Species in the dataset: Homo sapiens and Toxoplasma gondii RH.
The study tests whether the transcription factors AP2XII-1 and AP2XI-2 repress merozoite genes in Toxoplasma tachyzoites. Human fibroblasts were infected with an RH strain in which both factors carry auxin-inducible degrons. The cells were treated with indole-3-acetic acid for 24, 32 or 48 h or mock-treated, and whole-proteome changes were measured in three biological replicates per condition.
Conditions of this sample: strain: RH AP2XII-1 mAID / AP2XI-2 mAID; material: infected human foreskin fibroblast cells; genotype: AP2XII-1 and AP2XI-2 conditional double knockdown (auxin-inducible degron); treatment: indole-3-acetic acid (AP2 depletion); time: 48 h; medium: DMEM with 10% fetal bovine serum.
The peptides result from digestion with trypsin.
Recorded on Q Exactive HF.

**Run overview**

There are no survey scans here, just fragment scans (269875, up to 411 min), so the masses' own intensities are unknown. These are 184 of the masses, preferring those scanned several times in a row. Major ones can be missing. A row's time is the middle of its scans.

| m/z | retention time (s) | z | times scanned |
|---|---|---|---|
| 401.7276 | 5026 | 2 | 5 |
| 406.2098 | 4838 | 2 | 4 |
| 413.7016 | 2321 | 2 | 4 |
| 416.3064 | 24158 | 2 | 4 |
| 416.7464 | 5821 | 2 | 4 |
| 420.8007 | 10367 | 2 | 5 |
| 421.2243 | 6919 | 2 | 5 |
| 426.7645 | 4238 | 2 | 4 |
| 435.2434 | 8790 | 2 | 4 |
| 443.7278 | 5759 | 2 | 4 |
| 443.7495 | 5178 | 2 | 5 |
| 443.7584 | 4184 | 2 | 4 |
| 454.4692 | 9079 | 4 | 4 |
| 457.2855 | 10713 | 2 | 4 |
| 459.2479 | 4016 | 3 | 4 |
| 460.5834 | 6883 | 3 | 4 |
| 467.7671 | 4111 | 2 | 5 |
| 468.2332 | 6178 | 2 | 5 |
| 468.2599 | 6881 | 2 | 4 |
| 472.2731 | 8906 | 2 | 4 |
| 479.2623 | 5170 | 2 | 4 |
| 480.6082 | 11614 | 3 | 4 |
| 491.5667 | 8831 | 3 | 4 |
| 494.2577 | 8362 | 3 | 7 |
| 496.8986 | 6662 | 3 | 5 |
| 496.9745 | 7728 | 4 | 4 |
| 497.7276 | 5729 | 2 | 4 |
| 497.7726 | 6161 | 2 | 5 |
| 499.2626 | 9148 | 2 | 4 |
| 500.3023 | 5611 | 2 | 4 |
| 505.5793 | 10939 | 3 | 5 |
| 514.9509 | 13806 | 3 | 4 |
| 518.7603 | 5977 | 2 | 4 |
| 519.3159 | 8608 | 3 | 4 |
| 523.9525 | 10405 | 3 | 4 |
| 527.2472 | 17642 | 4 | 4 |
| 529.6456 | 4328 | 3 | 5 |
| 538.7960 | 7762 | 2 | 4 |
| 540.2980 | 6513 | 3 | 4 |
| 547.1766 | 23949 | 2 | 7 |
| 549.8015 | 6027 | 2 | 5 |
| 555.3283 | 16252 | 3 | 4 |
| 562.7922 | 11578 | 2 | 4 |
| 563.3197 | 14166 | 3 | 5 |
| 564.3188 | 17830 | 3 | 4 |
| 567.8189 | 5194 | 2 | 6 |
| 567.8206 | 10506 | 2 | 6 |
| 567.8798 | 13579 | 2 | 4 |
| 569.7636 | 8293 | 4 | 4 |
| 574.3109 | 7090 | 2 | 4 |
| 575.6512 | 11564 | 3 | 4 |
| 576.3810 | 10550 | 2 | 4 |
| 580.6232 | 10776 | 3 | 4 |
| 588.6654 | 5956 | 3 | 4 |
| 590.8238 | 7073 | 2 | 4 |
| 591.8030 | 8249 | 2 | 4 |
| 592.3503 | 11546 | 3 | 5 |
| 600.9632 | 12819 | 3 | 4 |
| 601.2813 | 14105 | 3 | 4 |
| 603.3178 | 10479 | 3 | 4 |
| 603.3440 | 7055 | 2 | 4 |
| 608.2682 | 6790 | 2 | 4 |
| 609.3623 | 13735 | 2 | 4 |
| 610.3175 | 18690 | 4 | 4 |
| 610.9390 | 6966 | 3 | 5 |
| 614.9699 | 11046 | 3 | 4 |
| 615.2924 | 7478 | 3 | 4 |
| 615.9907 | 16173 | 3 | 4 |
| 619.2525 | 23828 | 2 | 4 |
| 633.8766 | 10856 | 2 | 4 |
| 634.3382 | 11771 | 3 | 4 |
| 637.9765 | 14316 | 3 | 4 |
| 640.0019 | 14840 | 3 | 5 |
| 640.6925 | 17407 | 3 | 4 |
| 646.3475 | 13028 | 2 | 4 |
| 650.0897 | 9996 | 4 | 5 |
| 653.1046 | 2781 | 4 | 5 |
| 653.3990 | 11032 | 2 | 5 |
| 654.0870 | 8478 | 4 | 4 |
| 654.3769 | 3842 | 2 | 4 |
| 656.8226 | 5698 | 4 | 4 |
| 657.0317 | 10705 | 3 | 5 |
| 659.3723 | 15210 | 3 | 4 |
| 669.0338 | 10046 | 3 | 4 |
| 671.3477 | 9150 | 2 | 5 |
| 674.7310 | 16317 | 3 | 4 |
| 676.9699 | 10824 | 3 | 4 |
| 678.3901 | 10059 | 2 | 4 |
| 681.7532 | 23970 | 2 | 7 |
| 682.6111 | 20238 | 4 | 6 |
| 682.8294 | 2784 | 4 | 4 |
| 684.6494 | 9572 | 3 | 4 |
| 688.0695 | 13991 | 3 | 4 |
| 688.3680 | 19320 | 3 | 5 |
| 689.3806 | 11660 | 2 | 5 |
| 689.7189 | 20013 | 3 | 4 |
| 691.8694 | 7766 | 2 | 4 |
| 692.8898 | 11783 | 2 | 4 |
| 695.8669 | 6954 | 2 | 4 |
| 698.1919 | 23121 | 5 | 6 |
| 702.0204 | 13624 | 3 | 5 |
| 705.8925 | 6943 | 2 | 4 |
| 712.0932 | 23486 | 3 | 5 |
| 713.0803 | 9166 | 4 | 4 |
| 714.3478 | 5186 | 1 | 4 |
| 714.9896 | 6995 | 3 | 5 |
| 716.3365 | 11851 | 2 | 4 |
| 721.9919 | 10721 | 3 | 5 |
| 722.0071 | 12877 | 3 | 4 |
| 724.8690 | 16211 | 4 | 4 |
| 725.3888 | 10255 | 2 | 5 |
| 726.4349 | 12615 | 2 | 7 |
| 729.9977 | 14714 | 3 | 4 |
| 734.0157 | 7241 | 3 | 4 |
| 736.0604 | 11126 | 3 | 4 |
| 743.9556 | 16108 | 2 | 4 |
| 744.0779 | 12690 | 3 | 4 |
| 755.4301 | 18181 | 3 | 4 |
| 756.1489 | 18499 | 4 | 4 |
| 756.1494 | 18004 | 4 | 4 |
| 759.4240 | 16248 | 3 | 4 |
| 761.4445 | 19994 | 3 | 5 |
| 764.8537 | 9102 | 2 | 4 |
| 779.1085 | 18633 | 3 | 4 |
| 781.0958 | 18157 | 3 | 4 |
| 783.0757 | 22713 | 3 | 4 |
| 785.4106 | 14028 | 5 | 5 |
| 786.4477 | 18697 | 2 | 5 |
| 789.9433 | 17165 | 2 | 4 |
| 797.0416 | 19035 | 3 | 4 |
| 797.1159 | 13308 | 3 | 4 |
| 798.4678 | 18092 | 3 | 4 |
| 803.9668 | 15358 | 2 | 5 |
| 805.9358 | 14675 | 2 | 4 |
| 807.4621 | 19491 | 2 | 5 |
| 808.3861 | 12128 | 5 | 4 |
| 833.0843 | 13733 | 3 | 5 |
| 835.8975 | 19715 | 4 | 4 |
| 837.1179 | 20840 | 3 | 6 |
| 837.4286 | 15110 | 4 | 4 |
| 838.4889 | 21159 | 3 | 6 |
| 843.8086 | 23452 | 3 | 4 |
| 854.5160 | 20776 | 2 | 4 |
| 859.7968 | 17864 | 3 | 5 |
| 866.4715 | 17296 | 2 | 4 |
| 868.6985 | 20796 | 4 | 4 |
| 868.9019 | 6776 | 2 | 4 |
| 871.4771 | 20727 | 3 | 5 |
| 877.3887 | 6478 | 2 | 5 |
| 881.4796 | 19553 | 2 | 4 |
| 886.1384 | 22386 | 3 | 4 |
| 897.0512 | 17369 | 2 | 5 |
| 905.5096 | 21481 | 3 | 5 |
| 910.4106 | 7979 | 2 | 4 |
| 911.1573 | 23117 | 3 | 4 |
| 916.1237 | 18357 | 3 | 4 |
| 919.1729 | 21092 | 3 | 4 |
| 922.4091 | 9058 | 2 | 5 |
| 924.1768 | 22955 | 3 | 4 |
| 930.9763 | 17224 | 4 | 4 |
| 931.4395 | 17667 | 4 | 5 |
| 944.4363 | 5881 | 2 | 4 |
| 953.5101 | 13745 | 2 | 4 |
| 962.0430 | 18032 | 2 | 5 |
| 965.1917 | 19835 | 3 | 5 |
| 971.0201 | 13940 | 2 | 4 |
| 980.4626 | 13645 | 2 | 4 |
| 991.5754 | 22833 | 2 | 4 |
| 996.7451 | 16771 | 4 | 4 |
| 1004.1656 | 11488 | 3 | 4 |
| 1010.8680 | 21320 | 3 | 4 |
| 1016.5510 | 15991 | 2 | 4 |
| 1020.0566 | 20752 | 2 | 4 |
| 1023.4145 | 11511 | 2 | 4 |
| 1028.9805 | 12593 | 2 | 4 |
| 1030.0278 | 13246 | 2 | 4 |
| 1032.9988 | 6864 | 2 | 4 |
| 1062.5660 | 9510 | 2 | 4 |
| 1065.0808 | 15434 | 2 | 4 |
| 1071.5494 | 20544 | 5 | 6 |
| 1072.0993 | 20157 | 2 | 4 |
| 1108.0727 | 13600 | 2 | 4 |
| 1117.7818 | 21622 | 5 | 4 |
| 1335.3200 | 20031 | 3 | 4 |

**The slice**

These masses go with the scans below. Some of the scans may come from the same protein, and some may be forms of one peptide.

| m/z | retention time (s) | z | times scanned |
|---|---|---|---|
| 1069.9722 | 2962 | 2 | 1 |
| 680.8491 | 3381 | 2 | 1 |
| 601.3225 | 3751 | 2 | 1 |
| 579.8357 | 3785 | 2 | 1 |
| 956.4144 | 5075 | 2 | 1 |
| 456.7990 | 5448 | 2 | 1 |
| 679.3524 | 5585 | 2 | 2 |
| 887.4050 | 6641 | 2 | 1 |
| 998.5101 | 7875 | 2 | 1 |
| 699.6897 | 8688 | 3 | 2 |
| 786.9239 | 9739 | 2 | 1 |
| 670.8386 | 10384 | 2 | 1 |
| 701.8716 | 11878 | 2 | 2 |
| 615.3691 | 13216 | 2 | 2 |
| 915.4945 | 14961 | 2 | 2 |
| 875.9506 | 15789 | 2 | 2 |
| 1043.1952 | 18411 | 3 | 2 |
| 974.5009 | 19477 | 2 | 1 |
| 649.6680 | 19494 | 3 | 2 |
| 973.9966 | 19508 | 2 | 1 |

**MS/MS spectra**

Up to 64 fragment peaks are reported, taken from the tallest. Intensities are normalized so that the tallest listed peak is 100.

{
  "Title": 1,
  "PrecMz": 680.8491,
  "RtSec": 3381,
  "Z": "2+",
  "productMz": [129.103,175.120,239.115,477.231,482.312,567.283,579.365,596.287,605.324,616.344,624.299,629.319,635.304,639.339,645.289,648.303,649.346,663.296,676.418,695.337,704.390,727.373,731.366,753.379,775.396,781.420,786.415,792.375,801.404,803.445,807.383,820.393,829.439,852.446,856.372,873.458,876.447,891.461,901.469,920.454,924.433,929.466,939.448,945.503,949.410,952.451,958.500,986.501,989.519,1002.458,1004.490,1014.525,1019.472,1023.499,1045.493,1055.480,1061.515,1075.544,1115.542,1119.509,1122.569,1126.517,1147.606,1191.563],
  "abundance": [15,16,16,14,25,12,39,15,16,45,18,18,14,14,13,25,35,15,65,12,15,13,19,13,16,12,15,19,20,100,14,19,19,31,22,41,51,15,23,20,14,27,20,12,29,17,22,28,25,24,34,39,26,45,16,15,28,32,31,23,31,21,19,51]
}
Candidate: THVSQLAFSADGK [0.90]
Protein: WD domain, G-beta repeat-containing protein (TGRH88_002310, A0A7J6KE73, Toxoplasma gondii)
Fragment assignments: 129.103 is y1-H2O, 239.115 is b2, 477.231 is y5, 624.299 is y6, 695.337 is y7, 1023.499 is y10, 1122.569 is y11

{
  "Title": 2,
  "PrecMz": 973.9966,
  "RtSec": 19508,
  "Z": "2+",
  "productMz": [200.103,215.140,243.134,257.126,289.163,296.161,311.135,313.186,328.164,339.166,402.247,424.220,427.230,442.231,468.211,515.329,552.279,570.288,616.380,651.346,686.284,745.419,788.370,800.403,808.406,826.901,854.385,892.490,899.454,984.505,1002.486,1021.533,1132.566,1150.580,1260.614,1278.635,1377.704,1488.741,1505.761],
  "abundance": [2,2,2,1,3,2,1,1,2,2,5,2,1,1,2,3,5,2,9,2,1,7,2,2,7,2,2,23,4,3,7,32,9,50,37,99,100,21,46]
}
Candidate: ELAQQVQEEFETLLGGR [0.99]
Protein: DEAD/DEAH box helicase domain-containing protein (TGRH88_049150, A0A7J6JWN6, Toxoplasma gondii)
Fragment assignments: 200.103 is int. AQ, 215.140 is a2, 243.134 is b2, 257.126 is int. QQ, 289.163 is y3, 296.161 is b3-H2O, 313.186 is int. LAQ, 328.164 is int. AQQ, 402.247 is y4, 424.220 is b4-H2O, 427.230 is int. AQQV, 442.231 is b4, 515.329 is y5, 552.279 is b5-H2O, 570.288 is b5, 616.380 is y6, 651.346 is b6-H2O, 745.419 is y7, 808.406 is y14-H2O^2+, 892.490 is y8, 1021.533 is y9, 1132.566 is y10-H2O, 1150.580 is y10, 1260.614 is y11-H2O, 1278.635 is y11, 1377.704 is y12, 1488.741 is y13-NH3, 1505.761 is y13

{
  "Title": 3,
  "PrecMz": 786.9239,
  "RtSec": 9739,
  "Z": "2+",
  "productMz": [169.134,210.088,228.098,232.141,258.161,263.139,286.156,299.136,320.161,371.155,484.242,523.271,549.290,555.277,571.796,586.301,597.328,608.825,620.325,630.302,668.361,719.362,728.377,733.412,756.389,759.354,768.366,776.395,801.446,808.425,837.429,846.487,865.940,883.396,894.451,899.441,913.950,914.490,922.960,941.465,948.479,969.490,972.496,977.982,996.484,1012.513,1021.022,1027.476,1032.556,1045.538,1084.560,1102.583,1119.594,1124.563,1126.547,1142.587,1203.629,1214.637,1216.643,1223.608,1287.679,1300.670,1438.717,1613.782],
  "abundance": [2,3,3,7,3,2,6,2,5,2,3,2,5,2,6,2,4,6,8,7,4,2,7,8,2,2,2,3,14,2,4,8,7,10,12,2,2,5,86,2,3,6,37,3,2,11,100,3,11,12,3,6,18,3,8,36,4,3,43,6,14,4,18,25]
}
Candidate: VWAPSGELLASVDTK [0.90]
Protein: WD domain, G-beta repeat-containing protein (TGRH88_002310, A0A7J6KE73, Toxoplasma gondii)
Fragment assignments: 258.161 is a2, 286.156 is b2, 371.155 is int. PSGE, 484.242 is int. PSGEL, 523.271 is b5-H2O, 549.290 is y5, 597.328 is int. PSGELL, 608.825 is y12^2+, 620.325 is y6, 728.377 is y14-H2O^2+, 733.412 is y7, 846.487 is y8, 1032.556 is y10, 1119.594 is y11, 1216.643 is y12, 1287.679 is y13
Probably co-isolated: VYGLPPTASWQDLK, 2+, precursor 787.92. Ions: 263.139 is b2, 320.161 is b3, 776.395 is y6, 948.479 is y8, 1045.538 is y9, 1142.587 is y10

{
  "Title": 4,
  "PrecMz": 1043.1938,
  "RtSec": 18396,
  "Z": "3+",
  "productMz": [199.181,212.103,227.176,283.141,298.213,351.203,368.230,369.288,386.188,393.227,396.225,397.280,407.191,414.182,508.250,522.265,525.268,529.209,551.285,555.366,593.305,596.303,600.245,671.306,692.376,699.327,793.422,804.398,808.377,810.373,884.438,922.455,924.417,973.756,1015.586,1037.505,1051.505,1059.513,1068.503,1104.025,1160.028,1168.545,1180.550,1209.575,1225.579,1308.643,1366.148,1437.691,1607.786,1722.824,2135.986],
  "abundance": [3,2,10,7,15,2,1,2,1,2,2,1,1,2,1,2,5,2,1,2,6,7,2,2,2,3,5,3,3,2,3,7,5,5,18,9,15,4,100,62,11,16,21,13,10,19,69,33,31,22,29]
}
Candidate: LLAVPNALEAPC[Carbamidomethyl]GVDAVEKEEETVAEAFR [0.99]
Protein: WD domain, G-beta repeat-containing protein (TGRH88_002310, A0A7J6KE73, Toxoplasma gondii)
Fragment assignments: 199.181 is a2, 212.103 is int. PN, 227.176 is b2, 283.141 is int. PNA, 298.213 is b3, 369.288 is a4, 393.227 is y3, 396.225 is int. PNAL, 397.280 is b4, 414.182 is int. PC[Carbamidomethyl]GV, 522.265 is y4, 525.268 is int. PNALE, 529.209 is int. PC[Carbamidomethyl]GVD, 593.305 is y5, 596.303 is int. PNALEA, 600.245 is int. PC[Carbamidomethyl]GVDA, 692.376 is y6, 793.422 is y7, 804.398 is y14^2+, 922.455 is y8, 1037.505 is p-NH3^3+, 1051.505 is y9, 1068.503 is y19^2+, 1104.025 is y20^2+, 1160.028 is y21-NH3^2+, 1168.545 is y21^2+, 1180.550 is y10, 1308.643 is y11, 1366.148 is y25^2+, 1437.691 is y12, 1607.786 is y14, 1722.824 is y15, 2135.986 is y19

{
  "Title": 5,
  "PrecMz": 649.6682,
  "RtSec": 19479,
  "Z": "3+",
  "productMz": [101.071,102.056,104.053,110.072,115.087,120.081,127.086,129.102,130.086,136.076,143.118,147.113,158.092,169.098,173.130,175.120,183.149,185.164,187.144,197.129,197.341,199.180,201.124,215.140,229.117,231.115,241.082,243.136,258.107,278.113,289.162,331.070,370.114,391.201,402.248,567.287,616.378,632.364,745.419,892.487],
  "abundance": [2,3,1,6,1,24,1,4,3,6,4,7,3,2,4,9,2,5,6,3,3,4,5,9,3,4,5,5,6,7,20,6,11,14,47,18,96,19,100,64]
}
The same neutral mass as scan 2, at another charge and at about the same time. Recurring here: that scan's b2, y3, y4, y6, y7 and y8.
Candidate: ELAQQVQEEFETLLGGR [0.90]
Protein: DEAD/DEAH box helicase domain-containing protein (TGRH88_049150, A0A7J6JWN6, Toxoplasma gondii)
Fragment assignments: 101.071 is imm(Q), 102.056 is a1, 120.081 is imm(F), 158.092 is y1-NH3, 175.120 is y1, 215.140 is a2, 243.136 is b2, 258.107 is int. QE, 289.162 is y3, 402.248 is y4, 567.287 is y10-NH3^2+, 616.378 is y6, 745.419 is y7, 892.487 is y8

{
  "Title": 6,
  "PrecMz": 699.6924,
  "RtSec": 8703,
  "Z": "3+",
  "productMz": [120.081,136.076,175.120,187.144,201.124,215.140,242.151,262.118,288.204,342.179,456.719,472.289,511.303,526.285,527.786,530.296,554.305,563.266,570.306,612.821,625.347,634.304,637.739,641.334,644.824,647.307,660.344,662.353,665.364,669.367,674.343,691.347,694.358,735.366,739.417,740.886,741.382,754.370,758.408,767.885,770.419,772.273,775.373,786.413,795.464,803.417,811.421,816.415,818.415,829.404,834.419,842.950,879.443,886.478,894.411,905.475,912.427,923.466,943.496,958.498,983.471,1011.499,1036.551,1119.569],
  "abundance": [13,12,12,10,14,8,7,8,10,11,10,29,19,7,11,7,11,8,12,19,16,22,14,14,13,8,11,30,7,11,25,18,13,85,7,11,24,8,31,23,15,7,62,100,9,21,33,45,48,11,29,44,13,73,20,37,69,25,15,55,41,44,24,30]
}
Candidate: SSTDLIVAADIVHGASEQQR [0.90]
Protein: DNA topoisomerase (ATP-hydrolyzing) (BN1205_051980, A0A0F7UTW9, Toxoplasma gondii)
Fragment assignments: 175.120 is y1, 456.719 is y8^2+, 647.307 is y5, 691.347 is y13^2+, 740.886 is y14^2+, 775.373 is y7, 912.427 is y8, 1011.499 is y9

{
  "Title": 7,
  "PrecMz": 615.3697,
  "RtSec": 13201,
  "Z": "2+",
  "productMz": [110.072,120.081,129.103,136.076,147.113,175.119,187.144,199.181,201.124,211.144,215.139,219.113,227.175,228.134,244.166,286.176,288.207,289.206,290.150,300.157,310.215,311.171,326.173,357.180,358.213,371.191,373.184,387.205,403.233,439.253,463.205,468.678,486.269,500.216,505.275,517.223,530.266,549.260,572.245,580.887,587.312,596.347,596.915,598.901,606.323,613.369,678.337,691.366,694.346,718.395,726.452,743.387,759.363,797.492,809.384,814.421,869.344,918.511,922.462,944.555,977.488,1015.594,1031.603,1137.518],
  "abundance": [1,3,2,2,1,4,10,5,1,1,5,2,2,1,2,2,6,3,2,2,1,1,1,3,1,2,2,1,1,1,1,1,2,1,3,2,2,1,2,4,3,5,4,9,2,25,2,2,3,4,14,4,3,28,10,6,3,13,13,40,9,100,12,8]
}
Candidate: TIAFALPLVER [0.99]
Protein: DEAD/DEAH box helicase domain-containing protein (TGRH88_049150, A0A7J6JWN6, Toxoplasma gondii)
Fragment assignments: 120.081 is imm(F), 175.119 is y1, 187.144 is a2, 211.144 is int. LP, 215.139 is b2, 219.113 is int. AF, 286.176 is b3, 290.150 is int. AFA, 310.215 is int. PLV, 403.233 is y3, 439.253 is int. PLVE, 486.269 is b5-H2O, 596.347 is y5-NH3, 613.369 is y5, 726.452 is y6, 797.492 is y7, 944.555 is y8, 1015.594 is y9
Probably co-isolated: LILADALC[Carbamidomethyl]YAHTFNPK, 3+, precursor 616.32. Ions: 147.113 is y1, 227.175 is b2, 244.166 is y2, 505.275 is y4, 606.323 is y5, 743.387 is y6, 814.421 is y7, 977.488 is y8, 1137.518 is y9

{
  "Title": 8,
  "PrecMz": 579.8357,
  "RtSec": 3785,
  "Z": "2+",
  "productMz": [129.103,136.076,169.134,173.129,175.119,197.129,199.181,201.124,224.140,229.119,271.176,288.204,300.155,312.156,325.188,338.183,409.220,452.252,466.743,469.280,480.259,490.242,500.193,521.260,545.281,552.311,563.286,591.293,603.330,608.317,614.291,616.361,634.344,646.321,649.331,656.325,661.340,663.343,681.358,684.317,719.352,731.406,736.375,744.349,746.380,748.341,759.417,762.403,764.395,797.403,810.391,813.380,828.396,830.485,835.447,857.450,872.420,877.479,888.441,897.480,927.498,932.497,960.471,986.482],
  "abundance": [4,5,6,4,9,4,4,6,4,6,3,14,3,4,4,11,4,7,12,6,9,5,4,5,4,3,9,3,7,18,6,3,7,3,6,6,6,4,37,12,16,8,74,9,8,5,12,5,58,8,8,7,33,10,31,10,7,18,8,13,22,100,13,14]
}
Candidate: LLPVQQAAYR [0.99]
Protein: DEAD/DEAH box helicase domain-containing protein (TGRH88_049150, A0A7J6JWN6, Toxoplasma gondii)
Fragment assignments: 136.076 is imm(Y), 175.119 is y1, 199.181 is a2, 325.188 is int. PVQ, 338.183 is y2, 409.220 is y3, 480.259 is y4, 591.293 is y5-NH3, 608.317 is y5, 719.352 is y6-NH3, 736.375 is y6, 835.447 is y7, 932.497 is y8

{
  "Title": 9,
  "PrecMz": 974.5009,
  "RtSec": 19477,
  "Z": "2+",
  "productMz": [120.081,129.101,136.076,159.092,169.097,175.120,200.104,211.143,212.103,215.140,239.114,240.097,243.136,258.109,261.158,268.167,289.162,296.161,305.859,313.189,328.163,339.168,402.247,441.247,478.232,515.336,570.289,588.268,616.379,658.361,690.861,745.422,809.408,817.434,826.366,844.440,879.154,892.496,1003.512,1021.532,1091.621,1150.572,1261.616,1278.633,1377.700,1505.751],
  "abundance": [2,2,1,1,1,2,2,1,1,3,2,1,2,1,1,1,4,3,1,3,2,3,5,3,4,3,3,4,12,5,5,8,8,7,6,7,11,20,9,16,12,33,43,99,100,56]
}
Candidate: ELAQQVQEEFETLLGGR with an M+1 precursor [0.99]
Protein: DEAD/DEAH box helicase domain-containing protein (TGRH88_049150, A0A7J6JWN6, Toxoplasma gondii)
Fragment assignments: 120.081 is imm(F), 175.120 is y1, 200.104 is int. AQ, 215.140 is a2, 240.097 is int. QE-H2O, 243.136 is b2, 258.109 is int. QE, 289.162 is y3, 296.161 is b3-H2O, 313.189 is int. LAQ, 328.163 is int. AQQ, 402.247 is y4, 441.247 is int. LAQQ, 515.336 is y5, 570.289 is b5, 616.379 is y6, 745.422 is y7, 892.496 is y8, 1003.512 is y9-H2O, 1021.532 is y9, 1150.572 is y10, 1261.616 is y11-NH3, 1278.633 is y11, 1377.700 is y12, 1505.751 is y13

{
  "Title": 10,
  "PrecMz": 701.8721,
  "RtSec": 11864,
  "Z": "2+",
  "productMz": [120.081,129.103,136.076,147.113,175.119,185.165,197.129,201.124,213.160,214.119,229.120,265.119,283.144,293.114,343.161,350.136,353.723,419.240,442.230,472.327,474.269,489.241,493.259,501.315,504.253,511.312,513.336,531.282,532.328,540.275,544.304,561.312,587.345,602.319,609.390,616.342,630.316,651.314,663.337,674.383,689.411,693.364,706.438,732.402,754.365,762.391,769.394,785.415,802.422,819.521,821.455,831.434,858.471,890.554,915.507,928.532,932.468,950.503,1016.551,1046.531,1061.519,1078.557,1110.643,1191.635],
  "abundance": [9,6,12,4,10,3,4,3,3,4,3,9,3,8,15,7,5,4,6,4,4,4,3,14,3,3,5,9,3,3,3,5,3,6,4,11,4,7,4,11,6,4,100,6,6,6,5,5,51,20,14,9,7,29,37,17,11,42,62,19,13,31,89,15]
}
Candidate: SGELTLWDINVR [0.99]
Protein: WD domain, G-beta repeat-containing protein (TGRH88_002310, A0A7J6KE73, Toxoplasma gondii)
Fragment assignments: 175.119 is y1, 343.161 is int. DIN, 442.230 is int. DINV, 501.315 is y4, 616.342 is y5, 693.364 is p-NH3^2+, 769.394 is b7-H2O, 802.422 is y6, 915.507 is y7, 1016.551 is y8

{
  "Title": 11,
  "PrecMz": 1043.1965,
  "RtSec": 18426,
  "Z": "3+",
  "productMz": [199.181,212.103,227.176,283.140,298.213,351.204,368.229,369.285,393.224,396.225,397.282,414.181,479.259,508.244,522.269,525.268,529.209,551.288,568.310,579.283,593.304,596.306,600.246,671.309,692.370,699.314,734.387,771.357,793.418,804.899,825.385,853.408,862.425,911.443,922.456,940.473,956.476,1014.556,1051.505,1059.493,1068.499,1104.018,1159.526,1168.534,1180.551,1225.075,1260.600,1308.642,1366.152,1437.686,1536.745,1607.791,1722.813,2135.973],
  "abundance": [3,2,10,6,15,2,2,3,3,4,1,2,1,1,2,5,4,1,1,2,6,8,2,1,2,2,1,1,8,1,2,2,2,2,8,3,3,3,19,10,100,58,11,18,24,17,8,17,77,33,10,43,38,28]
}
Same precursor as scan 4. Shared peaks include scan 4's y12, y14, y15, y19, y19^2+, y20^2+, y21^2+ and y25^2+.
Candidate: LLAVPNALEAPC[Carbamidomethyl]GVDAVEKEEETVAEAFR [0.99]
Protein: WD domain, G-beta repeat-containing protein (TGRH88_002310, A0A7J6KE73, Toxoplasma gondii)
Fragment assignments: 199.181 is a2, 212.103 is int. PN, 227.176 is b2, 283.140 is int. PNA, 298.213 is b3, 369.285 is a4, 393.224 is y3, 396.225 is int. PNAL, 397.282 is b4, 414.181 is int. PC[Carbamidomethyl]GV, 522.269 is y4, 525.268 is int. PNALE, 529.209 is int. PC[Carbamidomethyl]GVD, 593.304 is y5, 596.306 is int. PNALEA, 600.246 is int. PC[Carbamidomethyl]GVDA, 692.370 is y6, 793.418 is y7, 853.408 is y15-NH3^2+, 911.443 is y16^2+, 922.456 is y8, 1051.505 is y9, 1059.493 is y19-H2O^2+, 1068.499 is y19^2+, 1104.018 is y20^2+, 1159.526 is y21-H2O^2+, 1168.534 is y21^2+, 1180.551 is y10, 1225.075 is y22^2+, 1260.600 is y23^2+, 1308.642 is y11, 1366.152 is y25^2+, 1437.686 is y12, 1536.745 is y13, 1607.791 is y14, 1722.813 is y15, 2135.973 is y19

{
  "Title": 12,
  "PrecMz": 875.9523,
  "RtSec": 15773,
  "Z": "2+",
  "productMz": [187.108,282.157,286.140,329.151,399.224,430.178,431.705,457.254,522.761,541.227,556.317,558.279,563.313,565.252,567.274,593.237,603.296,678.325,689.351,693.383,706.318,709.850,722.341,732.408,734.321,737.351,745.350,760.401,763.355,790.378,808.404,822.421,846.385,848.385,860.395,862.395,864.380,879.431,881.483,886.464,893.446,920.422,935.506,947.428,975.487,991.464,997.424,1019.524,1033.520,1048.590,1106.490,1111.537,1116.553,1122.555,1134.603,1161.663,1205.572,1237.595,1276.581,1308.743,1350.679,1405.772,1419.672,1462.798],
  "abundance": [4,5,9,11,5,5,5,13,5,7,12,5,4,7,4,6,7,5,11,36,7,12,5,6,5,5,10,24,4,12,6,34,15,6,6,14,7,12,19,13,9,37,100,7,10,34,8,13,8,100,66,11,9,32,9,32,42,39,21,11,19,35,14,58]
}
Candidate: DVAILDTQFVEELEK with an M+2 precursor [0.30]; or DVALLDTQFVEELEK with an M+2 precursor [0.30]
These differ only by I and L, which have the same mass.
Protein: DNA topoisomerase (ATP-hydrolyzing) (BN1205_051980, A0A0F7UTW9, Toxoplasma gondii), if the peptide is right
Fragment assignments, taking the likeliest candidate: 187.108 is a2, 286.140 is b3, 399.224 is b4, 1237.595 is y10, 1350.679 is y11

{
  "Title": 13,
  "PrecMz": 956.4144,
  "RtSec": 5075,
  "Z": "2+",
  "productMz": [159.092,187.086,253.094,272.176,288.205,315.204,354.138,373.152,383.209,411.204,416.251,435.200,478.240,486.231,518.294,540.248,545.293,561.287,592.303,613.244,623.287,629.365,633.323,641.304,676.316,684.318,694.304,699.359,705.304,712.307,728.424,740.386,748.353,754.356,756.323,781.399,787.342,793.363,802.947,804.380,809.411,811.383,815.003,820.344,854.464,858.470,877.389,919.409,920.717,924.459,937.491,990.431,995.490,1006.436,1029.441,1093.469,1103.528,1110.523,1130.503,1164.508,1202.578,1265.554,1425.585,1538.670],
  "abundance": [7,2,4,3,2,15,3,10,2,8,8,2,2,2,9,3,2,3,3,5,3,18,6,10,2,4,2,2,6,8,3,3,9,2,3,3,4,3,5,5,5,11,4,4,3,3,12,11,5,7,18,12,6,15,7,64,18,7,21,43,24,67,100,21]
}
Candidate: GEWIC[Carbamidomethyl]TASEEDDTEIR with an M+1 precursor [0.99]
Protein: WD domain, G-beta repeat-containing protein (TGRH88_002310, A0A7J6KE73, Toxoplasma gondii)
Fragment assignments: 159.092 is imm(W), 288.205 is y2, 373.152 is b3, 486.231 is b4, 518.294 is y4, 633.323 is y5, 748.353 is y6, 877.389 is y7, 1006.436 is y8, 1093.469 is y9, 1164.508 is y10, 1265.554 is y11, 1425.585 is y12, 1538.670 is y13

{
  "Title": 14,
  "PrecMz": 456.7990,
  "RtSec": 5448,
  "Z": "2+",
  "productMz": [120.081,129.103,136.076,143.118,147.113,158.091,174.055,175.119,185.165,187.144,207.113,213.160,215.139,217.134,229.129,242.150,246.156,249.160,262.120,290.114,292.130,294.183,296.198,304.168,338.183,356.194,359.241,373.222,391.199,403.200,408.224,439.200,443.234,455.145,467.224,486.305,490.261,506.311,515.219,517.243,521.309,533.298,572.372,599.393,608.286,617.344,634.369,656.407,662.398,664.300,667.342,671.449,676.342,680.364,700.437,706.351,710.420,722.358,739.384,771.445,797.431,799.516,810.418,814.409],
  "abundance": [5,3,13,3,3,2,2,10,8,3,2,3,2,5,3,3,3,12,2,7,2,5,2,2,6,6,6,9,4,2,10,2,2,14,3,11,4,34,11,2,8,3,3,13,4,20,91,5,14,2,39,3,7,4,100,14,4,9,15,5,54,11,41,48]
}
Candidate: IVTLLPTR [0.99]
Protein: DEAD/DEAH box helicase domain-containing protein (TGRH88_049150, A0A7J6JWN6, Toxoplasma gondii)
Fragment assignments: 158.091 is y1-NH3, 175.119 is y1, 185.165 is a2, 213.160 is b2, 296.198 is b3-H2O, 356.194 is y3-NH3, 373.222 is y3, 486.305 is y4, 599.393 is y5, 700.437 is y6, 799.516 is y7
Probably co-isolated: LYQFLAR, 2+, precursor 455.76. Ions: 246.156 is y2, 359.241 is y3, 506.311 is y4, 634.369 is y5, 797.431 is y6

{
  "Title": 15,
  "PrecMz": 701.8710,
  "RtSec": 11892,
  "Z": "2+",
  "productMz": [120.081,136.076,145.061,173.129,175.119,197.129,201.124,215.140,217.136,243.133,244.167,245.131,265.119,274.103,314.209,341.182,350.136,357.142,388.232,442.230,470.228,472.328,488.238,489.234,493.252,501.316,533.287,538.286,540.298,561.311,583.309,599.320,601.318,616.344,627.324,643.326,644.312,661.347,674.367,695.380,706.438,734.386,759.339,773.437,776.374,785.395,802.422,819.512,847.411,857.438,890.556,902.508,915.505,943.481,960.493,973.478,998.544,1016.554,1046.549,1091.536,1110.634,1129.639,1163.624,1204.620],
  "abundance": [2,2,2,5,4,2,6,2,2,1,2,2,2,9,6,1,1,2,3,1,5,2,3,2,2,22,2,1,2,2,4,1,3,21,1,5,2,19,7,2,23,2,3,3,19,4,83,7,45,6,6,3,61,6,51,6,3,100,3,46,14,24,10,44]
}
Same precursor as scan 10 and at about the same time. The peaks in common include that scan's y1, y4, y5, y6, y7 and y8.
Candidate: SGELTLWDINVR [0.99]
Protein: WD domain, G-beta repeat-containing protein (TGRH88_002310, A0A7J6KE73, Toxoplasma gondii)
Fragment assignments: 145.061 is b2, 175.119 is y1, 197.129 is int. LT-H2O, 215.140 is int. LT, 243.133 is int. EL, 274.103 is b3, 388.232 is y3, 442.230 is int. DINV, 470.228 is b5-H2O, 488.238 is b5, 501.316 is y4, 583.309 is b6-H2O, 599.320 is y5-NH3, 601.318 is b6, 616.344 is y5, 785.395 is y6-NH3, 802.422 is y6, 915.505 is y7, 998.544 is y8-H2O, 1016.554 is y8, 1129.639 is y9

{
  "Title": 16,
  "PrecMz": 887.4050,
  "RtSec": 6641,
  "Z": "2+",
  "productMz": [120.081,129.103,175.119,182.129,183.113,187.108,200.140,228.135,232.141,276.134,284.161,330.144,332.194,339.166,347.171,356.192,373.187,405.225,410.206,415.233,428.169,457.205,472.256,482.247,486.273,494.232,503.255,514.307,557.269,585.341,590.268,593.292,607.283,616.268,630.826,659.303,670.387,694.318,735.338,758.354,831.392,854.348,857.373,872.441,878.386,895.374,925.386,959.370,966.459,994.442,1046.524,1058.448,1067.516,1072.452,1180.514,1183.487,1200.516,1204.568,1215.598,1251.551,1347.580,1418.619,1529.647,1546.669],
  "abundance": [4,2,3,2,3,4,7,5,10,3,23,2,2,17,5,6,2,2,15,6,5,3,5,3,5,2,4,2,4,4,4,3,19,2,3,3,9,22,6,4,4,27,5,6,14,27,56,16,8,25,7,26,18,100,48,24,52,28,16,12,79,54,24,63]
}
Candidate: QVQAFQFAC[Carbamidomethyl]SPYDGR [0.99]
Protein: WD domain, G-beta repeat-containing protein (TGRH88_002310, A0A7J6KE73, Toxoplasma gondii)
Fragment assignments: 120.081 is imm(F), 175.119 is y1, 200.140 is a2, 228.135 is b2, 232.141 is y2, 276.134 is int. FQ, 330.144 is y3-NH3, 339.166 is b3-NH3, 347.171 is y3, 356.192 is b3, 410.206 is b4-NH3, 557.269 is b5-NH3, 607.283 is y5, 694.318 is y6, 854.348 is y7, 925.386 is y8, 1072.452 is y9, 1183.487 is y10-NH3, 1200.516 is y10, 1347.580 is y11, 1418.619 is y12, 1529.647 is y13-NH3, 1546.669 is y13

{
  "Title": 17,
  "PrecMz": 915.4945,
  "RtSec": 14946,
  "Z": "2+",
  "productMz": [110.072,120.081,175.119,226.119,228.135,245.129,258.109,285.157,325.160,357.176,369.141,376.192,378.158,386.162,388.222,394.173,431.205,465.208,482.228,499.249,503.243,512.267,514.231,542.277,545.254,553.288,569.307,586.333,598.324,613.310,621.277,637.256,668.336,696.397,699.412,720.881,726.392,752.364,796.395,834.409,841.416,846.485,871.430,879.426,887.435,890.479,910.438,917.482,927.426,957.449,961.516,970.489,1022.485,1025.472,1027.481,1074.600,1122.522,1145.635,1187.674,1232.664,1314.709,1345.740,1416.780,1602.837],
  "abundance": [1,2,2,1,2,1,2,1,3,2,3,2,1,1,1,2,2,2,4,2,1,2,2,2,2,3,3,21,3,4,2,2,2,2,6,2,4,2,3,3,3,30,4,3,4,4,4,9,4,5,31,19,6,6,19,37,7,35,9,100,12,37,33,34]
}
Candidate: VQGEALSAIDFLPLSGGR [0.99]
Protein: WD domain, G-beta repeat-containing protein (TGRH88_002310, A0A7J6KE73, Toxoplasma gondii)
Fragment assignments: 120.081 is imm(F), 175.119 is y1, 228.135 is b2, 258.109 is int. GEA, 285.157 is b3, 376.192 is y4, 569.307 is y6-NH3, 586.333 is y6, 598.324 is b6, 668.336 is b7-NH3, 699.412 is y7, 846.485 is y8, 961.516 is y9, 1074.600 is y10, 1145.635 is y11, 1232.664 is y12, 1345.740 is y13, 1416.780 is y14, 1602.837 is y16

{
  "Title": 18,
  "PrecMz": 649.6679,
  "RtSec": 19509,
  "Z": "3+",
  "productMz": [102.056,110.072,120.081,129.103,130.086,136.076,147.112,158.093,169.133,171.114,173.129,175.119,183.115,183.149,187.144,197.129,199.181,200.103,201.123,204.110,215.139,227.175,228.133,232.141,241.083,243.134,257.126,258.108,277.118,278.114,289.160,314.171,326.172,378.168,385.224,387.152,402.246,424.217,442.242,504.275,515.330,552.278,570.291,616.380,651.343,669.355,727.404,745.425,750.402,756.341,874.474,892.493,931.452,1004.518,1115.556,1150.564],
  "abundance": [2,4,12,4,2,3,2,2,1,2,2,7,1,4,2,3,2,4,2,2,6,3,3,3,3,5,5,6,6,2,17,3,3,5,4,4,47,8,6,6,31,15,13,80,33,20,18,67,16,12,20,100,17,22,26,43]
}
The same precursor as scan 5. Recurring here: scan 5's b2, y1, y3, y4, y6, y7 and y8.
Candidate: ELAQQVQEEFETLLGGR [0.99]
Protein: DEAD/DEAH box helicase domain-containing protein (TGRH88_049150, A0A7J6JWN6, Toxoplasma gondii)
Fragment assignments: 102.056 is a1, 120.081 is imm(F), 158.093 is y1-NH3, 171.114 is int. LG, 175.119 is y1, 199.181 is int. LL-CO, 200.103 is int. AQ, 215.139 is a2, 227.175 is int. LL, 228.133 is int. QV, 232.141 is y2, 243.134 is b2, 257.126 is int. QQ, 258.108 is int. QE, 277.118 is int. EF, 289.160 is y3, 314.171 is b3, 378.168 is int. FET, 385.224 is y4-NH3, 387.152 is int. QEE, 402.246 is y4, 424.217 is b4-H2O, 515.330 is y5, 552.278 is b5-H2O, 570.291 is b5, 616.380 is y6, 651.343 is b6-H2O, 669.355 is b6, 727.404 is y7-H2O, 745.425 is y7, 874.474 is y8-H2O, 892.493 is y8, 1004.518 is y9-NH3, 1150.564 is y10

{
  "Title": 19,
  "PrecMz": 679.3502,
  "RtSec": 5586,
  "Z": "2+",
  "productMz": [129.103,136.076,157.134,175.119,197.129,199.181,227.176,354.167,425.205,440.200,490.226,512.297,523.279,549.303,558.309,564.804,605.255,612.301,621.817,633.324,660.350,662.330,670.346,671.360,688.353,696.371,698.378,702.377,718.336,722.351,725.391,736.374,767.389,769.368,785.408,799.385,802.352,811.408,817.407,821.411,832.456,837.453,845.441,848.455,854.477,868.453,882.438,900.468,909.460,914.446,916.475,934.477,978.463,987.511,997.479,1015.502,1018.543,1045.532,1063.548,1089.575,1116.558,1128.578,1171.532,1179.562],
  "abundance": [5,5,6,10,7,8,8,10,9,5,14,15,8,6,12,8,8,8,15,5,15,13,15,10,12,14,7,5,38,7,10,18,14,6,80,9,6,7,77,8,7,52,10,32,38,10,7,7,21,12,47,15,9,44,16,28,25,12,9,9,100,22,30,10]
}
Candidate: QLEAVVLDEADR [0.90]
Protein: DEAD/DEAH box helicase domain-containing protein (TGRH88_049150, A0A7J6JWN6, Toxoplasma gondii)
Fragment assignments: 175.119 is y1, 354.167 is b3-NH3, 425.205 is b4-NH3, 490.226 is y4, 605.255 is y5, 670.346 is p-H2O^2+, 718.336 is y6, 817.407 is y7, 916.475 is y8, 987.511 is y9, 1116.558 is y10

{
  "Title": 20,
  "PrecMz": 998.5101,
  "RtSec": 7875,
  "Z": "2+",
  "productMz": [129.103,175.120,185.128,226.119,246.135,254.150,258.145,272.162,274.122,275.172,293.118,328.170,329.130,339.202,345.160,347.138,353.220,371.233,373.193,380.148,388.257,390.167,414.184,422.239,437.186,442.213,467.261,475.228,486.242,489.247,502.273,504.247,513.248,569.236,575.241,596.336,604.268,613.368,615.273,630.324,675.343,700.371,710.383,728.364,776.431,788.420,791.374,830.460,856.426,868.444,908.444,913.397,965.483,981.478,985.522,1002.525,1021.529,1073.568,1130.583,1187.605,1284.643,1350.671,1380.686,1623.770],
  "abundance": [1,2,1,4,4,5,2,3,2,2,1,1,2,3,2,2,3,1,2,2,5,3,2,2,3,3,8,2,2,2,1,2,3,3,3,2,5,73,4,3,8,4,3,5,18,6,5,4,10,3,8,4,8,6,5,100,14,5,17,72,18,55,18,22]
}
Candidate: LASVC[Carbamidomethyl]LYGGAPEYPQLQK with an M+2 precursor [0.99]
Protein: DEAD/DEAH box helicase domain-containing protein (TGRH88_049150, A0A7J6JWN6, Toxoplasma gondii)
Fragment assignments: 129.103 is y1-H2O, 185.128 is b2, 226.119 is int. PQ, 254.150 is b3-H2O, 258.145 is y2-NH3, 272.162 is b3, 274.122 is int. C[Carbamidomethyl]L, 275.172 is y2, 329.130 is int. SVC[Carbamidomethyl]-H2O, 339.202 is int. PQL, 347.138 is int. SVC[Carbamidomethyl], 353.220 is b4-H2O, 371.233 is b4, 373.193 is int. VC[Carbamidomethyl]L, 388.257 is y3, 390.167 is int. PEY, 437.186 is int. C[Carbamidomethyl]LY, 467.261 is int. PQLQ, 513.248 is b5-H2O, 596.336 is y5-NH3, 613.368 is y5, 728.364 is int. PEYPQL, 776.431 is y6, 1002.525 is y8, 1073.568 is y9, 1130.583 is y10, 1187.605 is y11, 1350.671 is y12, 1623.770 is y14

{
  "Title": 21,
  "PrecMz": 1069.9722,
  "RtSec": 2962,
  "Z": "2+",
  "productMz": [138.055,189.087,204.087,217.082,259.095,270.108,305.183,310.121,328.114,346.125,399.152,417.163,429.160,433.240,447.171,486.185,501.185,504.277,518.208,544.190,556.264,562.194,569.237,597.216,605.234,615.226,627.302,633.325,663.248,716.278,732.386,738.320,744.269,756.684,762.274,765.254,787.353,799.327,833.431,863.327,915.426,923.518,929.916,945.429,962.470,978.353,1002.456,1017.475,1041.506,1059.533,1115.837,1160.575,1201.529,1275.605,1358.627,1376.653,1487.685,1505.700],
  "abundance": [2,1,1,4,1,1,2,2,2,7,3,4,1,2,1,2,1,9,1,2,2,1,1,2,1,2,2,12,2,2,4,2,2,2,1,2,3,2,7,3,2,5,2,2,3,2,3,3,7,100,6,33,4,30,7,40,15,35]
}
Candidate: SEEASEETDTPETVEAQSAK with an M+1 precursor [0.99]
Protein: DEAD/DEAH box helicase domain-containing protein (TGRH88_049150, A0A7J6JWN6, Toxoplasma gondii)
Fragment assignments: 189.087 is a2, 217.082 is b2, 259.095 is int. EE, 305.183 is y3, 328.114 is b3-H2O, 346.125 is b3, 399.152 is b4-H2O, 417.163 is b4, 433.240 is y4, 447.171 is int. SEET, 486.185 is b5-H2O, 504.277 is y5, 556.264 is int. PETVE, 615.226 is b6-H2O, 627.302 is int. PETVEA, 633.325 is y6, 732.386 is y7, 744.269 is b7-H2O, 762.274 is b7, 833.431 is y8, 863.327 is b8, 962.470 is y9, 978.353 is b9, 1041.506 is y10-H2O, 1059.533 is y10, 1160.575 is y11, 1275.605 is y12, 1358.627 is y13-H2O, 1376.653 is y13, 1487.685 is y14-H2O, 1505.700 is y14

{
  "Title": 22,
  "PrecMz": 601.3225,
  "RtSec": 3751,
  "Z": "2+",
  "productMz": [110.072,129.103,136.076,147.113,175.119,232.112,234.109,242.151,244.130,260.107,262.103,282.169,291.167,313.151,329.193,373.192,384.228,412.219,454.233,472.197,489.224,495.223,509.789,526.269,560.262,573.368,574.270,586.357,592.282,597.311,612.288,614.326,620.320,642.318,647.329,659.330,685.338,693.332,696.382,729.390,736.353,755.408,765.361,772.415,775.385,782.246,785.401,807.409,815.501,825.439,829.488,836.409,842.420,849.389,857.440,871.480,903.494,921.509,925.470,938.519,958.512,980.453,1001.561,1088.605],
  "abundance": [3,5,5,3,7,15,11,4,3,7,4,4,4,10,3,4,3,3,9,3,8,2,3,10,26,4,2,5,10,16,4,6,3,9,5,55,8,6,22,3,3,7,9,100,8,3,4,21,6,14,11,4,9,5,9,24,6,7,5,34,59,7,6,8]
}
Candidate: SGVSVIVAC[Carbamidomethyl]PGR [0.99]
Protein: DEAD/DEAH box helicase domain-containing protein (TGRH88_049150, A0A7J6JWN6, Toxoplasma gondii)
Fragment assignments: 175.119 is y1, 244.130 is b3, 313.151 is b4-H2O, 329.193 is y3, 412.219 is b5-H2O, 472.197 is y4-NH3, 489.224 is y4, 560.262 is y5, 659.330 is y6, 772.415 is y7, 871.480 is y8, 958.512 is y9

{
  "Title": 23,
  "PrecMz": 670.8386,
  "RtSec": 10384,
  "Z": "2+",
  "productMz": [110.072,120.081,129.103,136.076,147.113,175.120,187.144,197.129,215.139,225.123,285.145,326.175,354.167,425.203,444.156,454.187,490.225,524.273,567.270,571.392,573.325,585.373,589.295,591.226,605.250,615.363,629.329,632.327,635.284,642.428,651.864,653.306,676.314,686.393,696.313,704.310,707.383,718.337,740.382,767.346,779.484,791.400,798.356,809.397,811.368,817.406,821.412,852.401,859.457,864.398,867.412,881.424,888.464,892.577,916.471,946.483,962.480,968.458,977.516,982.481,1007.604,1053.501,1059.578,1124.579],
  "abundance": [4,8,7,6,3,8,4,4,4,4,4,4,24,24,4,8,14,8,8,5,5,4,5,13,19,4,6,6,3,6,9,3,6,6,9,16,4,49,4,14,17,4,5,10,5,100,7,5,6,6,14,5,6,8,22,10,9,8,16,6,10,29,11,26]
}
Compared with scan 19, this peptide measures about 17.02 Da lighter. The peaks in common include that scan's y1, y4, y5, y6, y7 and y8.
Candidate: [Gln->pyro-Glu]-QLEAVVLDEADR [0.99]
Protein: DEAD/DEAH box helicase domain-containing protein (TGRH88_049150, A0A7J6JWN6, Toxoplasma gondii)
Fragment assignments: 175.120 is y1, 197.129 is a2, 225.123 is b2, 326.175 is a3, 354.167 is b3, 425.203 is b4, 490.225 is y4, 524.273 is b5, 605.250 is y5, 718.337 is y6, 817.406 is y7, 916.471 is y8, 962.480 is b9-H2O

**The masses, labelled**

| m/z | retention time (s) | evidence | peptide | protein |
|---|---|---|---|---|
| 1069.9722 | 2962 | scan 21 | SEEASEETDTPETVEAQSAK with an M+1 precursor | DEAD/DEAH box helicase domain-containing protein (A0A7J6JWN6) |
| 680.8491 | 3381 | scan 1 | THVSQLAFSADGK | WD domain, G-beta repeat-containing protein (A0A7J6KE73) |
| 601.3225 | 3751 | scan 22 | SGVSVIVAC[Carbamidomethyl]PGR | DEAD/DEAH box helicase domain-containing protein (A0A7J6JWN6) |
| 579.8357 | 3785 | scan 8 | LLPVQQAAYR | DEAD/DEAH box helicase domain-containing protein (A0A7J6JWN6) |
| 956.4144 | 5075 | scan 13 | GEWIC[Carbamidomethyl]TASEEDDTEIR with an M+1 precursor | WD domain, G-beta repeat-containing protein (A0A7J6KE73) |
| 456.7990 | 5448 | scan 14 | IVTLLPTR | DEAD/DEAH box helicase domain-containing protein (A0A7J6JWN6) |
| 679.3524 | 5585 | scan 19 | QLEAVVLDEADR | DEAD/DEAH box helicase domain-containing protein (A0A7J6JWN6) |
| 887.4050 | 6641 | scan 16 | QVQAFQFAC[Carbamidomethyl]SPYDGR | WD domain, G-beta repeat-containing protein (A0A7J6KE73) |
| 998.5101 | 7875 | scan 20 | LASVC[Carbamidomethyl]LYGGAPEYPQLQK with an M+2 precursor | DEAD/DEAH box helicase domain-containing protein (A0A7J6JWN6) |
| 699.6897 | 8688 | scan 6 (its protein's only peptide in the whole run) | SSTDLIVAADIVHGASEQQR | DNA topoisomerase (ATP-hydrolyzing) (A0A0F7UTW9) (rests on one peptide) |
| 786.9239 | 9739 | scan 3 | VWAPSGELLASVDTK | WD domain, G-beta repeat-containing protein (A0A7J6KE73) |
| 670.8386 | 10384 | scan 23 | [Gln->pyro-Glu]-QLEAVVLDEADR | DEAD/DEAH box helicase domain-containing protein (A0A7J6JWN6) |
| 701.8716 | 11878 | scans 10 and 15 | SGELTLWDINVR | WD domain, G-beta repeat-containing protein (A0A7J6KE73) |
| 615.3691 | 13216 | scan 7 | TIAFALPLVER | DEAD/DEAH box helicase domain-containing protein (A0A7J6JWN6) |
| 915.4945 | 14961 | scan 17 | VQGEALSAIDFLPLSGGR | WD domain, G-beta repeat-containing protein (A0A7J6KE73) |
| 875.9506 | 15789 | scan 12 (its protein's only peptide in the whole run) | DVAILDTQFVEELEK with an M+2 precursor (only a guess) | DNA topoisomerase (ATP-hydrolyzing) (A0A0F7UTW9), if the peptide is right (rests on one peptide) |
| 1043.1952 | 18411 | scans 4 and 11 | LLAVPNALEAPC[Carbamidomethyl]GVDAVEKEEETVAEAFR | WD domain, G-beta repeat-containing protein (A0A7J6KE73) |
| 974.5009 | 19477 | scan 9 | ELAQQVQEEFETLLGGR with an M+1 precursor | DEAD/DEAH box helicase domain-containing protein (A0A7J6JWN6) |
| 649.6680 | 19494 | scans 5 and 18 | ELAQQVQEEFETLLGGR | DEAD/DEAH box helicase domain-containing protein (A0A7J6JWN6) |
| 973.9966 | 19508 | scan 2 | ELAQQVQEEFETLLGGR | DEAD/DEAH box helicase domain-containing protein (A0A7J6JWN6) |

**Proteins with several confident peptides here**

- Scans 1, 3, 4, 10, 11, 13, 15, 16 and 17: 7 peptides of WD domain, G-beta repeat-containing protein (TGRH88_002310, A0A7J6KE73, Toxoplasma gondii). These scans cover residues 145-162, 214-259, 315-326 and 336-377 of its 442 residues.
- Scans 2, 5, 7, 8, 9, 14, 18, 19, 20, 21, 22 and 23: 8 peptides of DEAD/DEAH box helicase domain-containing protein (TGRH88_049150, A0A7J6JWN6, Toxoplasma gondii). These scans cover residues 27-46, 138-147, 166-176, 193-235, 238-249 and 263-274 of its 834 residues.